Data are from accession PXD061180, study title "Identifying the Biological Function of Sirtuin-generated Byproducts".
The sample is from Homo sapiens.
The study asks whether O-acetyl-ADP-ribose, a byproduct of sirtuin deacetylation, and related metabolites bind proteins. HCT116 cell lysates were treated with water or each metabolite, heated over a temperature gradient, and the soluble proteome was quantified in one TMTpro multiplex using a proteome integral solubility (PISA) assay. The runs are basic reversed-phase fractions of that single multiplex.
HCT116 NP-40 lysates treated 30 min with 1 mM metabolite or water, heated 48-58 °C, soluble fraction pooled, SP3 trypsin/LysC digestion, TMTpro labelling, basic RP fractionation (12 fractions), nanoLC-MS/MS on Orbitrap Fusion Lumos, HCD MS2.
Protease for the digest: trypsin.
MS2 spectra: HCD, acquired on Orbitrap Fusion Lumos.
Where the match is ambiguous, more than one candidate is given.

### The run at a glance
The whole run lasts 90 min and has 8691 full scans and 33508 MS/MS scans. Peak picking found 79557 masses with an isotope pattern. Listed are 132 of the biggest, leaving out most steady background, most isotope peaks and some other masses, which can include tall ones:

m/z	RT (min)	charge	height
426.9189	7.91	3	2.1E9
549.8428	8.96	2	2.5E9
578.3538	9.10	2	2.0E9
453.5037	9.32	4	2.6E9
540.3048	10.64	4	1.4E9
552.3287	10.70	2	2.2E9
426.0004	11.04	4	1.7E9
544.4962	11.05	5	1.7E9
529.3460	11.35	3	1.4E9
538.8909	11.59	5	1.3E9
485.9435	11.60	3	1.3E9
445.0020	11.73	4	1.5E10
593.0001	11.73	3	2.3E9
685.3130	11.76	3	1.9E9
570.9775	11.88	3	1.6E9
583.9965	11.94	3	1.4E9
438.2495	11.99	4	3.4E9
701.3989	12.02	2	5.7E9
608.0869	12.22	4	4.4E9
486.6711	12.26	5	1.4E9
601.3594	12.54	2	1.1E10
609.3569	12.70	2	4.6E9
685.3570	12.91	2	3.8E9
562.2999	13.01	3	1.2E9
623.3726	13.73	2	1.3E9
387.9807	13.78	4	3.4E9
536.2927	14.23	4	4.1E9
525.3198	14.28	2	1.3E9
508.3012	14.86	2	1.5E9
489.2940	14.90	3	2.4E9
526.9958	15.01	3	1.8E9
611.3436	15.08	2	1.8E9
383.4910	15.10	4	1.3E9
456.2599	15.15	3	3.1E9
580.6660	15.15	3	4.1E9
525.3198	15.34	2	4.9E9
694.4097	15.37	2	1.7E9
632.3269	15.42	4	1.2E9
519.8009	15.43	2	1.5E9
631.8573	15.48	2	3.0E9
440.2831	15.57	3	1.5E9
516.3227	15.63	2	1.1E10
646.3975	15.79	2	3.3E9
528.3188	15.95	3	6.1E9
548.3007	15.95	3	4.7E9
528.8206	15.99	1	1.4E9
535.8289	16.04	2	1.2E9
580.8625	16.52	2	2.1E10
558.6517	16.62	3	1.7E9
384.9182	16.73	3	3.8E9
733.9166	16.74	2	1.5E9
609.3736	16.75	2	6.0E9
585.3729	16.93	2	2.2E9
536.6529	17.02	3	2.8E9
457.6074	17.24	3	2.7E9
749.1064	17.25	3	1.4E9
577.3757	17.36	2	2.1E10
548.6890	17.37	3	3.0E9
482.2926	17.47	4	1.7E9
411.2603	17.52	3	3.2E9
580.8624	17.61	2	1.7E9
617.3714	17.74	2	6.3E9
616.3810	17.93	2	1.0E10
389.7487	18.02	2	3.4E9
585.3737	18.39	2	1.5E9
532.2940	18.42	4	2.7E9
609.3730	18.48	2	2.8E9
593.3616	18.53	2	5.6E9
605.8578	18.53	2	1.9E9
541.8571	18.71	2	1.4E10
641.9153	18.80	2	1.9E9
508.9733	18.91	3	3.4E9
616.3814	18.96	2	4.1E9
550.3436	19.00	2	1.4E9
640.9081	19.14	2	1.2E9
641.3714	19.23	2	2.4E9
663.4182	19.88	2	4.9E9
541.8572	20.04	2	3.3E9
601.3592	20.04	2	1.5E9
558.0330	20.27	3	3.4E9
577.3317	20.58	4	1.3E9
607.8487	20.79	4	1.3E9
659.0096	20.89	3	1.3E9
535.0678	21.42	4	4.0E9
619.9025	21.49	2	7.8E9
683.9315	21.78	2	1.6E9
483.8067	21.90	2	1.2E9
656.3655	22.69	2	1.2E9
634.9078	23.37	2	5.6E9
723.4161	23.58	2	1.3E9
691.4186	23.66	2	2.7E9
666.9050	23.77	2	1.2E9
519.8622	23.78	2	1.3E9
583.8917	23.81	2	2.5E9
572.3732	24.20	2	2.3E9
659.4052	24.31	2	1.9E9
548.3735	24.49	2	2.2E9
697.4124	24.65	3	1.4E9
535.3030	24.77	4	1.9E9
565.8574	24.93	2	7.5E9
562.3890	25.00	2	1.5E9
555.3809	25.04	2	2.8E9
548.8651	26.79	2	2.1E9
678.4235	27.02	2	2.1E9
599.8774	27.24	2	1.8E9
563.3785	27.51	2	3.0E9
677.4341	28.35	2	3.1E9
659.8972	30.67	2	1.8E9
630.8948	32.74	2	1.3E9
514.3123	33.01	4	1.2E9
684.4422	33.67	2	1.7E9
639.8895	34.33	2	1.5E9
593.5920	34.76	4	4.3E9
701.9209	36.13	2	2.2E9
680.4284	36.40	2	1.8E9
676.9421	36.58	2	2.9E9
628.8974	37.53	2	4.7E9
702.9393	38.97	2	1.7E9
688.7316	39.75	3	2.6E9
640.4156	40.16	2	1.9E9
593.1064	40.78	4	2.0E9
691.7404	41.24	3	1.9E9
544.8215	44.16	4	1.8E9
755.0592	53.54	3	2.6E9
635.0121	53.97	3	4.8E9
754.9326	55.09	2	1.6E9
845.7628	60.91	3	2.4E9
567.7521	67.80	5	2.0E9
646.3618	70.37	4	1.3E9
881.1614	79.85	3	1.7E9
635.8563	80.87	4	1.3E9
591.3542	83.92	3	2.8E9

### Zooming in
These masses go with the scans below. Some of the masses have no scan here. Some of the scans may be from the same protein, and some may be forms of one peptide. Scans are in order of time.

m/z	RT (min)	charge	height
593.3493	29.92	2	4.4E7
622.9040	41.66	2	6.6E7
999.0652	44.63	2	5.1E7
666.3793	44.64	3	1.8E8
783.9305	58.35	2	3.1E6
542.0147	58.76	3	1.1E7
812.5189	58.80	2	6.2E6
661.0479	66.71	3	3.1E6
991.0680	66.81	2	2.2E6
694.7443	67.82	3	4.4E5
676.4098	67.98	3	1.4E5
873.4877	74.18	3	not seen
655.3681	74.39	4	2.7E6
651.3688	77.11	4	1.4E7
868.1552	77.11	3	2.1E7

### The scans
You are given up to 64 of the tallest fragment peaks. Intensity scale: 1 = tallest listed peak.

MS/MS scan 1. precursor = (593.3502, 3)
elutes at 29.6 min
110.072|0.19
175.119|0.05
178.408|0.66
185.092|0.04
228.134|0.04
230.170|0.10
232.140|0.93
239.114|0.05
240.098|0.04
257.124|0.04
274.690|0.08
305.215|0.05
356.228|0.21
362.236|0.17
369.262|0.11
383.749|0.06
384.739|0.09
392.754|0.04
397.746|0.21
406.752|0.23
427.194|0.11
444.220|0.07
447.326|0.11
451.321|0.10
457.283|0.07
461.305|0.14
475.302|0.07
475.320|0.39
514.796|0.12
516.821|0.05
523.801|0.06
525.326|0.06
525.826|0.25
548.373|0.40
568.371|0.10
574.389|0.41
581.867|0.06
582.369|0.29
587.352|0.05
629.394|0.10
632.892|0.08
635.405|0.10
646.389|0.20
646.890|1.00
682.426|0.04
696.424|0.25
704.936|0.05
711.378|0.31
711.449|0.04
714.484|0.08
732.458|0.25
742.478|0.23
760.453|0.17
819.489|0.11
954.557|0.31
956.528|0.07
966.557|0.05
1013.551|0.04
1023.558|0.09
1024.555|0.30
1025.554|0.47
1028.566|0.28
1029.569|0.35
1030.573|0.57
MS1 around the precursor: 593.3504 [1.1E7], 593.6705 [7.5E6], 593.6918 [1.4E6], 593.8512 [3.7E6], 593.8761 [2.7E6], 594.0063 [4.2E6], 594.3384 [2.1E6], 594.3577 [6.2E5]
Best hit: (tmtpro)-GVLHTFSPSPK(tmtpro)
Match confidence: 90%
Lower-ranked matches: none found
Source protein: Transcriptional repressor p66-alpha (GATAD2A, Q86YP4)
Fragment assignments: 110.072 = H immonium; 274.690 = y2++; 305.215 = tag ion; 356.228 = b4++; 362.236 = b1; 397.746 = b5-H2O++; 406.752 = b5++; 451.321 = y1; 461.305 = b2; 514.796 = b7-H2O++; 523.801 = b7++; 548.373 = y2; 574.389 = b3; 587.352 = prec-H2O+++; 635.405 = y3; 711.449 = b4; 732.458 = y4; 819.489 = y5; 966.557 = y6

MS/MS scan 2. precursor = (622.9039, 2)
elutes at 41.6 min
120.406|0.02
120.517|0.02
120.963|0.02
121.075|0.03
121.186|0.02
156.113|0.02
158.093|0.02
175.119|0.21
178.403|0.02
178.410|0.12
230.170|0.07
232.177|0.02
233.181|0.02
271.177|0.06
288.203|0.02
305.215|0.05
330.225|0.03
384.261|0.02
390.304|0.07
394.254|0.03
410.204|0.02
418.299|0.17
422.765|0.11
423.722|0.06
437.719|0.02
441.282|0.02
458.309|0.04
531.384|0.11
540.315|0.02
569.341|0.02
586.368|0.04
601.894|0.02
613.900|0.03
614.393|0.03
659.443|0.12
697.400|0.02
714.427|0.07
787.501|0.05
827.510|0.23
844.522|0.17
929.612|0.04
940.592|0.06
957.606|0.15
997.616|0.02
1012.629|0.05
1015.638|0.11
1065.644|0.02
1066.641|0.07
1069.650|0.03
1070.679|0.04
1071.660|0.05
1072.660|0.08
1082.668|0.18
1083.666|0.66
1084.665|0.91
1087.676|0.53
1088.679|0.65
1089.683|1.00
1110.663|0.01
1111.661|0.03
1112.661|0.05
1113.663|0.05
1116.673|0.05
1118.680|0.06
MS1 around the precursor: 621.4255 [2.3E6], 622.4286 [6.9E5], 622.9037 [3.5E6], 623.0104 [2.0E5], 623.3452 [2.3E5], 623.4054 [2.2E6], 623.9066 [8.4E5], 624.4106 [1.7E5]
Best hit: (tmtpro)-IIQQGLIR
Match confidence: 99%
Lower-ranked matches: none found
Source protein: Transcriptional repressor p66-alpha (GATAD2A, Q86YP4)
Fragment assignments: 158.093 = y1-NH3; 175.119 = y1; 271.177 = y2-NH3; 288.203 = y2; 305.215 = tag ion; 384.261 = y3-NH3; 390.304 = a1; 418.299 = b1; 441.282 = y4-NH3; 458.309 = y4; 531.384 = b2; 569.341 = y5-NH3; 586.368 = y5; 613.900 = prec-H2O++; 614.393 = prec-NH3++; 659.443 = b3; 697.400 = y6-NH3; 714.427 = y6; 787.501 = b4; 827.510 = y7; 844.522 = b5; 929.612 = a6; 957.606 = b6

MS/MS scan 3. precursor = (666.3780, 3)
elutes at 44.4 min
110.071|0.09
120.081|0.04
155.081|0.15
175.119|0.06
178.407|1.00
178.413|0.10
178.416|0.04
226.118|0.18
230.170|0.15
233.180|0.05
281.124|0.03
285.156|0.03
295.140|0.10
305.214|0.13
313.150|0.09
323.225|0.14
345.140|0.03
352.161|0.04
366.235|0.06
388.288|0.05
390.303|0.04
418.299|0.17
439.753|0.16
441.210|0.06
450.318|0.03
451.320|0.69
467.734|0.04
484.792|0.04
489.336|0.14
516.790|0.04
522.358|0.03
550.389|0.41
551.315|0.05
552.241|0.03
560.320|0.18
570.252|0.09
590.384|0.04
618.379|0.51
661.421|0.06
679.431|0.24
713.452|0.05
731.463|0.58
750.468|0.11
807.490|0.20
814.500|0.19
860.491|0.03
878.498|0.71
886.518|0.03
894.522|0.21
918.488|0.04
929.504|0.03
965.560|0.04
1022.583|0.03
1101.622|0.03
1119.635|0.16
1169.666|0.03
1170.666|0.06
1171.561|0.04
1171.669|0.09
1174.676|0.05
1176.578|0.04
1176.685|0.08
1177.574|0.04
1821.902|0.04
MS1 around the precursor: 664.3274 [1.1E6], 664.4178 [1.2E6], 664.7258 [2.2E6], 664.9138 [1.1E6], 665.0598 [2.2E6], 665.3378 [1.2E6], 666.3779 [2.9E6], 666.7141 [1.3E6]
Best hit: (tmtpro)-IAELM(ox)PGASGAEVK(tmtpro)
Match confidence: 99%
Lower-ranked matches: none found
Source protein: 26S proteasome regulatory subunit 8 (PSMC5, P62195)
Fragment assignments: 155.081 = internal PG; 226.118 = internal PGA; 305.214 = tag ion; 313.150 = internal PGAS; 345.140 = internal SGAE; 390.303 = a1; 418.299 = b1; 441.210 = internal PGASGA; 451.320 = y1; 489.336 = b2; 550.389 = y2; 551.315 = y9-H2O++; 560.320 = y9++; 590.384 = a3; 618.379 = b3; 661.421 = y3-H2O; 679.431 = y3; 713.452 = b4-H2O; 731.463 = b4; 750.468 = y4; 807.490 = y5; 814.500 = b5-CH4SO; 860.491 = b5-H2O; 878.498 = b5; 894.522 = y6; 965.560 = y7; 1022.583 = y8; 1101.622 = y9-H2O; 1119.635 = y9

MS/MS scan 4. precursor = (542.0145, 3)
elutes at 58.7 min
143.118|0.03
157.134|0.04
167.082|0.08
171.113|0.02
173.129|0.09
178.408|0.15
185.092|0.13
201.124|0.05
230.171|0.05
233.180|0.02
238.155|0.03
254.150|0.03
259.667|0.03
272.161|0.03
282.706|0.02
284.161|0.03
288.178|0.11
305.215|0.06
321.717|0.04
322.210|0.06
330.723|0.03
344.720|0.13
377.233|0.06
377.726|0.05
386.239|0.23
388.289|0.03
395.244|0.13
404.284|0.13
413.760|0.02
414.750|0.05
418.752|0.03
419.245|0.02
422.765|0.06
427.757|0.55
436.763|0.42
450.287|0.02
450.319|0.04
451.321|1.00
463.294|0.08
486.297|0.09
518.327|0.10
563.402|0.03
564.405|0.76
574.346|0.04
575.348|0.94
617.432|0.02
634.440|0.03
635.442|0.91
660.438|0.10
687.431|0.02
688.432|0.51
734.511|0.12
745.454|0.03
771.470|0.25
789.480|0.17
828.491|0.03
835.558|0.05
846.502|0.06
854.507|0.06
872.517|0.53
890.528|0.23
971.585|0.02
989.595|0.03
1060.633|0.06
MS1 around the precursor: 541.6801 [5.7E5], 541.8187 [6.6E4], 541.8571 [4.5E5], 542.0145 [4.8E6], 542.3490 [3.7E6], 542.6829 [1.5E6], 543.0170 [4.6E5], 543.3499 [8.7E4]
Best hit: (tmtpro)-VNGLTTVALK(tmtpro)
Match confidence: 99%
Lower-ranked matches: none found
Source protein: Transcriptional repressor p66-alpha (GATAD2A, Q86YP4)
Fragment assignments: 143.118 = internal GL-CO; 171.113 = internal GL; 173.129 = internal TV-CO; 201.124 = internal TV; 254.150 = internal GLT-H2O; 272.161 = internal GLT; 282.706 = y2++; 305.215 = tag ion; 404.284 = b1; 451.321 = y1; 518.327 = b2; 564.405 = y2; 575.348 = b3; 617.432 = y3-H2O; 635.442 = y3; 660.438 = a4; 688.432 = b4; 734.511 = y4; 771.470 = b5-H2O; 789.480 = b5; 835.558 = y5; 872.517 = b6-H2O; 890.528 = b6; 971.585 = b7-H2O; 989.595 = b7; 1060.633 = b8

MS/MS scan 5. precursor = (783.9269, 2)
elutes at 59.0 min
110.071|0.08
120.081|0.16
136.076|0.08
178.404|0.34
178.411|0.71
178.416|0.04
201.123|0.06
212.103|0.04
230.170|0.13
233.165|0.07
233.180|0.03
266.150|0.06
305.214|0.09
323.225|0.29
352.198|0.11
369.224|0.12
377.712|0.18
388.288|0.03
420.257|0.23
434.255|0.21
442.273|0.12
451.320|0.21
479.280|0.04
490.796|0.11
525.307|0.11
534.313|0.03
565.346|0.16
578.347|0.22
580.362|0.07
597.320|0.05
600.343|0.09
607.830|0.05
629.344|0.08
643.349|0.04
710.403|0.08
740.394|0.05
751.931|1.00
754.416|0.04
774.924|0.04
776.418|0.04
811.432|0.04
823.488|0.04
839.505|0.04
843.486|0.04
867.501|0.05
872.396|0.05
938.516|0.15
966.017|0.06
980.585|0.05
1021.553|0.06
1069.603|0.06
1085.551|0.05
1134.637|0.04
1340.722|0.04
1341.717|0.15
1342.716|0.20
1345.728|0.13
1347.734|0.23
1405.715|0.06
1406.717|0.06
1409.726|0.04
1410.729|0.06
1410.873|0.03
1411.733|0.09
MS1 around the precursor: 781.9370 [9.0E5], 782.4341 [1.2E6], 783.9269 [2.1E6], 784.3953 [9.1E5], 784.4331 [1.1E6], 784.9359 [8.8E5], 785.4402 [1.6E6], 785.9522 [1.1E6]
Best hit: (tmtpro)-EYLLDM(ox)IPPR
Match confidence: 90%
Lower-ranked matches: none found
Source protein: Transcriptional repressor p66-alpha (GATAD2A, Q86YP4) (or a close relative)
Fragment assignments: 136.076 = Y immonium; 305.214 = tag ion; 352.198 = y3-NH3; 369.224 = y3; 434.255 = b1; 565.346 = y5-CH4SO; 597.320 = b2; 629.344 = y5; 710.403 = b3; 751.931 = prec-CH4SO++; 774.924 = prec-H2O++; 823.488 = b4; 938.516 = b5; 1021.553 = b6-CH4SO; 1069.603 = y9-CH4SO; 1085.551 = b6; 1134.637 = b7-CH4SO

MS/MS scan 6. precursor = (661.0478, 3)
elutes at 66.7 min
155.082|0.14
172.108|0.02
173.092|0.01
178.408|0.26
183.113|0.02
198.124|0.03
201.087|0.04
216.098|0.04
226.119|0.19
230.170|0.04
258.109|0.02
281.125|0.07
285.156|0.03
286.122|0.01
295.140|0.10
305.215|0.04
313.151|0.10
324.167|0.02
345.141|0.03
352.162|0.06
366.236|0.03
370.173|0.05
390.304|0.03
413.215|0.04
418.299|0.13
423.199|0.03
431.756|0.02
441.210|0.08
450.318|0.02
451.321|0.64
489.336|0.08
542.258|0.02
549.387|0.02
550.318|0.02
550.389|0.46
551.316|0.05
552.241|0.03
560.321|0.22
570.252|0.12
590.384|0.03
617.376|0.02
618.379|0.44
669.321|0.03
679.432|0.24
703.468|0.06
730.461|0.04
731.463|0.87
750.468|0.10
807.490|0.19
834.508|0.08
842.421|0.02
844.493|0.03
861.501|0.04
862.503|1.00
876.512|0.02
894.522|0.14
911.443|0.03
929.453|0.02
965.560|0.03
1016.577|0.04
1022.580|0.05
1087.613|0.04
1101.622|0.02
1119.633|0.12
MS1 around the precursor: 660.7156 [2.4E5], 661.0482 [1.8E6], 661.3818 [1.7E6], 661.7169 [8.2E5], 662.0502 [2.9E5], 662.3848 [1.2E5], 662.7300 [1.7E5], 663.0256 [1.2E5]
Compared with scan 3, the neutral mass is about 15.99 Da lighter. Recurring here: scan 3's y3, y4, y5, y6, y7, y8, y9 and y9++. Moved by the same mass: scan 3's b5 to 862.503.
Best hit: (tmtpro)-IAELMPGASGAEVK(tmtpro)
Match confidence: 99%
Lower-ranked matches: none found
Source protein: 26S proteasome regulatory subunit 8 (PSMC5, P62195)
Fragment assignments: 155.082 = internal PG; 173.092 = internal AE-CO; 201.087 = internal AE; 216.098 = internal GAS; 226.119 = internal PGA; 258.109 = internal GAE; 286.122 = internal MPG; 305.215 = tag ion; 313.151 = internal PGAS; 345.141 = internal SGAE; 370.173 = internal PGASG; 390.304 = a1; 418.299 = b1; 441.210 = internal PGASGA; 451.321 = y1; 489.336 = b2; 550.389 = y2; 551.316 = y9-H2O++; 560.321 = y9++; 590.384 = a3; 618.379 = b3; 679.432 = y3; 703.468 = a4; 731.463 = b4; 750.468 = y4; 807.490 = y5; 834.508 = a5; 844.493 = b5-H2O; 862.503 = b5; 876.512 = y6-H2O; 894.522 = y6; 965.560 = y7; 1016.577 = b7; 1022.580 = y8; 1087.613 = b8; 1101.622 = y9-H2O; 1119.633 = y9

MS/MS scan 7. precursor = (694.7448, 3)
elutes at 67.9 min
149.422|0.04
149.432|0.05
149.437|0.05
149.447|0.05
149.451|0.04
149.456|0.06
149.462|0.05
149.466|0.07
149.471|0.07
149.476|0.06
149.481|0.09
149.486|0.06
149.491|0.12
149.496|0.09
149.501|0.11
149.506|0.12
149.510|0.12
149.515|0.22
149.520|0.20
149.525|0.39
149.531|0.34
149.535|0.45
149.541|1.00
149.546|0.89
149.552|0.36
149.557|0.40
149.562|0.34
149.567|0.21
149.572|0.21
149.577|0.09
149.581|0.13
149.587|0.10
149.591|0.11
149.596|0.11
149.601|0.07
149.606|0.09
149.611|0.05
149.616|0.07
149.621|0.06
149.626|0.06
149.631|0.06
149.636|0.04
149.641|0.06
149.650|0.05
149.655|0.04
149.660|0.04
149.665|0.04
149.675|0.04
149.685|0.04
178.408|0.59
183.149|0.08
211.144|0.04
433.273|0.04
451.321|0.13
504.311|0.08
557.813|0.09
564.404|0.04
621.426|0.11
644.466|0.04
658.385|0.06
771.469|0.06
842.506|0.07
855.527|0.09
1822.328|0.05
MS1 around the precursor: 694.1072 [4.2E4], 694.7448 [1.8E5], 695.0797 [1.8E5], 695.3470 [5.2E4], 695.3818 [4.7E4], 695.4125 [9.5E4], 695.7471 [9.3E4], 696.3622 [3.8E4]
Best hit: (tmtpro)-QAPGLASQGISFGIK(tmtpro)
Match confidence: 90%
Lower-ranked matches: none found
Source protein: G patch domain-containing protein 8 (GPATCH8, Q9UKJ3)
Fragment assignments: 433.273 = b1; 451.321 = y1; 504.311 = b2; 564.404 = y2; 621.426 = y3; 658.385 = b4; 771.469 = b5; 842.506 = b6; 855.527 = y5

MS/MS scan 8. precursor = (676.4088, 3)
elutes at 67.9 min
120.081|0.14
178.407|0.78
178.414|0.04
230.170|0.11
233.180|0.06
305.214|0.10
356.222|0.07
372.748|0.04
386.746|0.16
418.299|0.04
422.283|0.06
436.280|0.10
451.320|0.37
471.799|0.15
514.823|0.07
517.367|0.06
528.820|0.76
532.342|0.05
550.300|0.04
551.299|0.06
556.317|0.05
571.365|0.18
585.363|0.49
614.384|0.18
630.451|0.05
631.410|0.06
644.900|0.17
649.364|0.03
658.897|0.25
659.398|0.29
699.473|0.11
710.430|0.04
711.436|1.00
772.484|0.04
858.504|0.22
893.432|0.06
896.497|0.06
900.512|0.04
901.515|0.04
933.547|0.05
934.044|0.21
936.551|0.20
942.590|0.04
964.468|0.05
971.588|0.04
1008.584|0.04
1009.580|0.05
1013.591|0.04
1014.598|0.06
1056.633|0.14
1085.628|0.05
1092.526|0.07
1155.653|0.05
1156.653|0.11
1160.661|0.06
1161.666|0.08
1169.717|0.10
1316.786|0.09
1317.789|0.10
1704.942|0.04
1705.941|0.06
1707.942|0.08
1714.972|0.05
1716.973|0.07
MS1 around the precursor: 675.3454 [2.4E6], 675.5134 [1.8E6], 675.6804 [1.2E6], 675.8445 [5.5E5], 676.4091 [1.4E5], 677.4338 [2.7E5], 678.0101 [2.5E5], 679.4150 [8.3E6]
Best hit: (tmtpro)-IHAEEK(tmtpro)PYK(tmtpro)
Match confidence: 40%
Lower-ranked matches: another sequence or form 60%
Source protein: Zinc finger protein 676 (ZNF676, Q8N7Q3) (or a close relative), if the peptide is right
Fragment assignments: 305.214 = tag ion; 356.222 = y3++; 418.299 = b1; 451.320 = y1; 614.384 = y2; 658.897 = b6++; 659.398 = b6++ isotope; 711.436 = y3; 1316.786 = b6; 1317.789 = b6 isotope

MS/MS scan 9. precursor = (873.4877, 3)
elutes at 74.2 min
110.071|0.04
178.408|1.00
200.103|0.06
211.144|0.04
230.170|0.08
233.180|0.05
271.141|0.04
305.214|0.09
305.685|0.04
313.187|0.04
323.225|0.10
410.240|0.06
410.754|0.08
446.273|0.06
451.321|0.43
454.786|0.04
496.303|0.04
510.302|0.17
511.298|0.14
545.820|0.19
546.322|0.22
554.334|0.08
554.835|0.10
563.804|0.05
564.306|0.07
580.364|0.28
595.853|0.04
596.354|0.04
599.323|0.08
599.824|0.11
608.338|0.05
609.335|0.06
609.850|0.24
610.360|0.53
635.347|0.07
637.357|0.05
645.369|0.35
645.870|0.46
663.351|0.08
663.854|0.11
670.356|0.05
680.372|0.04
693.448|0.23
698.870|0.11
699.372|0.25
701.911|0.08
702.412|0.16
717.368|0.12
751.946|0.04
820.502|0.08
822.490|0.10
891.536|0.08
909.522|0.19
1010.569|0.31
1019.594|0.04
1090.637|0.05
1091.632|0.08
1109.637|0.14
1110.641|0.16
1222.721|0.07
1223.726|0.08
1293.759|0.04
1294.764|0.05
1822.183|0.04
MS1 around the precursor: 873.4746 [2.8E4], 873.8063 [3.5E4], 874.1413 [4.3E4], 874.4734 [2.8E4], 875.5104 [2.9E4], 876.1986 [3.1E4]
Best hit: (tmtpro)-C(cam)H(ox)VPLAQAQALVTSELEK(tmtpro)
Match confidence: 70%
Lower-ranked matches: another sequence or form 30%
Source protein: Protein FAM136A (FAM136A, Q96C01), if the peptide is right
Fragment assignments: 110.071 = H immonium; 271.141 = internal AQA; 305.214 = tag ion; 313.187 = internal LAQ; 410.240 = internal PLAQ; 451.321 = y1; 546.322 = y7-H2O++; 563.804 = b7++; 580.364 = y2; 599.323 = b8++; 599.824 = b8++ isotope; 609.335 = internal PLAQAQ; 663.351 = b9++; 663.854 = b9++ isotope; 693.448 = y3; 698.870 = b10++; 702.412 = y10-H2O++; 717.368 = b3; 822.490 = y4; 909.522 = y5; 1010.569 = y6; 1091.632 = y7-H2O; 1109.637 = y7; 1110.641 = y7 isotope; 1222.721 = y8; 1223.726 = y8 isotope; 1293.759 = y9; 1294.764 = y9 isotope

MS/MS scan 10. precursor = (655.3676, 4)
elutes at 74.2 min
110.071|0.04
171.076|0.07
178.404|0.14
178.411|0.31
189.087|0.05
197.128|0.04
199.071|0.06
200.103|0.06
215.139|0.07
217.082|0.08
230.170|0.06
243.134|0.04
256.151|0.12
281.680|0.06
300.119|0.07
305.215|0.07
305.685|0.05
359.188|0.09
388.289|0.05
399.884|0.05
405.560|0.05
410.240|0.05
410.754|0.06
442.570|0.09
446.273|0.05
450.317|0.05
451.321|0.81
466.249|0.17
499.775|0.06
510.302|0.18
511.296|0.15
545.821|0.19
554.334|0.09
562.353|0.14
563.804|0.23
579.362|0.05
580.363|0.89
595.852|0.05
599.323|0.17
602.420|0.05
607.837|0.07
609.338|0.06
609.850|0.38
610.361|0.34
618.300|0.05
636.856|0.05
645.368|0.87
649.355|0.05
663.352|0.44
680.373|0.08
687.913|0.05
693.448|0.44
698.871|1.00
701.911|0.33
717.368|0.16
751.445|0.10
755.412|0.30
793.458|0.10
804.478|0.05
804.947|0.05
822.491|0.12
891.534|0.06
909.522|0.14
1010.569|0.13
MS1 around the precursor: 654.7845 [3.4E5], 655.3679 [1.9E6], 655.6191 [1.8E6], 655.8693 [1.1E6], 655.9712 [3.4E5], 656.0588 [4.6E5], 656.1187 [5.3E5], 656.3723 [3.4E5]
Best hit: (tmtpro)-C(cam)H(ox)VPLAQAQALVTSELEK(tmtpro)
Match confidence: 90%
Lower-ranked matches: none found
Source protein: Protein FAM136A (FAM136A, Q96C01)
Fragment assignments: 110.071 = H immonium; 171.076 = internal TS-H2O; 189.087 = internal TS; 197.128 = internal VP; 199.071 = internal SE-H2O; 200.103 = internal AQ; 215.139 = internal EL-CO; 217.082 = internal SE; 243.134 = internal EL; 281.680 = y2-H2O++; 305.215 = tag ion; 359.188 = b3++; 410.240 = internal PLAQ; 451.321 = y1; 499.775 = b6++; 562.353 = y2-H2O; 563.804 = b7++; 580.363 = y2; 599.323 = b8++; 609.338 = internal PLAQAQ; 618.300 = b2; 663.352 = b9++; 693.448 = y3; 698.871 = b10++; 717.368 = b3; 755.412 = b11++; 804.478 = y4-H2O; 804.947 = b12++; 822.491 = y4; 909.522 = y5; 1010.569 = y6

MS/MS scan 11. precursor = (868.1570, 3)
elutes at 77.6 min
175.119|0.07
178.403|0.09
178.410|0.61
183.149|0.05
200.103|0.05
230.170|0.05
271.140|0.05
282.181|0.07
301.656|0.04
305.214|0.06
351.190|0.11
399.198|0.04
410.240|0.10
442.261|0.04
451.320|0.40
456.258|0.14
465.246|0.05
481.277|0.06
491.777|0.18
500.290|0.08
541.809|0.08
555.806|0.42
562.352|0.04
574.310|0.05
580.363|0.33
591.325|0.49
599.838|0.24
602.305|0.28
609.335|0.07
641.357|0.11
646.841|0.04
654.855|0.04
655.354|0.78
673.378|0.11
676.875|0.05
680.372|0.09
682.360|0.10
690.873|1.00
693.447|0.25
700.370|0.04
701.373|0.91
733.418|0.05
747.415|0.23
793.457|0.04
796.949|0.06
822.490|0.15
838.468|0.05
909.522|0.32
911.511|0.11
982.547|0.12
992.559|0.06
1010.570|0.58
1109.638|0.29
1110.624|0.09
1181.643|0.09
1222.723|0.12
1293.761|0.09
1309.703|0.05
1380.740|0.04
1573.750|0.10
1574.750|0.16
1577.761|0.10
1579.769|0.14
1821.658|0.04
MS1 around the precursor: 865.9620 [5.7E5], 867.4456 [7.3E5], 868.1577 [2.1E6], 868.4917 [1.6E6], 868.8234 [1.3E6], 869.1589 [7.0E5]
Against scan 10, this peptide measures about 15.99 Da lighter. Shared peaks include that scan's y1, y2, y3, y4, y5 and y6. Moved by the same mass, divided by the ion's charge: that scan's b2 to 602.305, b3 to 701.373, b3++ to 351.190, b6++ to 491.777, b7++ to 555.806.
Best hit: (tmtpro)-C(cam)HVPLAQAQALVTSELEK(tmtpro)
Match confidence: 99%
Lower-ranked matches: none found
Source protein: Protein FAM136A (FAM136A, Q96C01)
Fragment assignments: 200.103 = internal AQ; 271.140 = internal AQA; 282.181 = internal PLA; 301.656 = b2++; 305.214 = tag ion; 351.190 = b3++; 399.198 = internal AQAQ; 410.240 = internal PLAQ; 451.320 = y1; 456.258 = b5++; 465.246 = b1; 481.277 = internal PLAQA; 491.777 = b6++; 555.806 = b7++; 562.352 = y2-H2O; 574.310 = a2; 580.363 = y2; 591.325 = b8++; 602.305 = b2; 609.335 = internal PLAQAQ; 646.841 = b9-NH3++; 655.354 = b9++; 673.378 = a3; 682.360 = b10-NH3++; 690.873 = b10++; 693.447 = y3; 701.373 = b3; 747.415 = b11++; 796.949 = b12++; 822.490 = y4; 838.468 = b13-H2O++; 909.522 = y5; 911.511 = b5; 982.547 = b6; 992.559 = y6-H2O; 1010.570 = y6; 1109.638 = y7; 1181.643 = b8; 1222.723 = y8; 1293.761 = y9; 1309.703 = b9; 1380.740 = b10

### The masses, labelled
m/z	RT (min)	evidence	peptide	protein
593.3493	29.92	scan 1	(tmtpro)-GVLHTFSPSPK(tmtpro)	GATAD2A
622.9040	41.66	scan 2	(tmtpro)-IIQQGLIR	GATAD2A
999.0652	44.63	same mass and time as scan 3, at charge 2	(tmtpro)-IAELM(ox)PGASGAEVK(tmtpro)	PSMC5
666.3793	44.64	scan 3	(tmtpro)-IAELM(ox)PGASGAEVK(tmtpro)	PSMC5
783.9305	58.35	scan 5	(tmtpro)-EYLLDM(ox)IPPR	GATAD2A (or a close relative)
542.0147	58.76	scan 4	(tmtpro)-VNGLTTVALK(tmtpro)	GATAD2A
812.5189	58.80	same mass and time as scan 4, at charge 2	(tmtpro)-VNGLTTVALK(tmtpro)	GATAD2A
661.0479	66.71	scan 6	(tmtpro)-IAELMPGASGAEVK(tmtpro)	PSMC5
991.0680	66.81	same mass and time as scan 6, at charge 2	(tmtpro)-IAELMPGASGAEVK(tmtpro)	PSMC5
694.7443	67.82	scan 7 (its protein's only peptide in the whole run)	(tmtpro)-QAPGLASQGISFGIK(tmtpro)	GPATCH8 (rests on one peptide)
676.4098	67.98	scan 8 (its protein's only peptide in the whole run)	(tmtpro)-IHAEEK(tmtpro)PYK(tmtpro) (only a guess)	ZNF676 (or a close relative), if the peptide is right (rests on one peptide)
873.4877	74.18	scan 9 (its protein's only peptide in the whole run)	(tmtpro)-C(cam)H(ox)VPLAQAQALVTSELEK(tmtpro) (uncertain)	FAM136A, if the peptide is right (rests on one peptide)
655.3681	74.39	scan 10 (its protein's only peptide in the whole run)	(tmtpro)-C(cam)H(ox)VPLAQAQALVTSELEK(tmtpro)	FAM136A (rests on one peptide)
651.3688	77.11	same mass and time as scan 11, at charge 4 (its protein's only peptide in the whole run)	(tmtpro)-C(cam)HVPLAQAQALVTSELEK(tmtpro)	FAM136A (rests on one peptide)
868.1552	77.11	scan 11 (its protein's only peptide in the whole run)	(tmtpro)-C(cam)HVPLAQAQALVTSELEK(tmtpro)	FAM136A (rests on one peptide)

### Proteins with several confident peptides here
- Scans 1, 2, 4 and 5: 4 peptides of Transcriptional repressor p66-alpha (GATAD2A, Q86YP4). These scans cover residues 117-126, 286-293, 540-550 and 615-624 of its 633 residues. 1 of the peptides could also come from a close relative.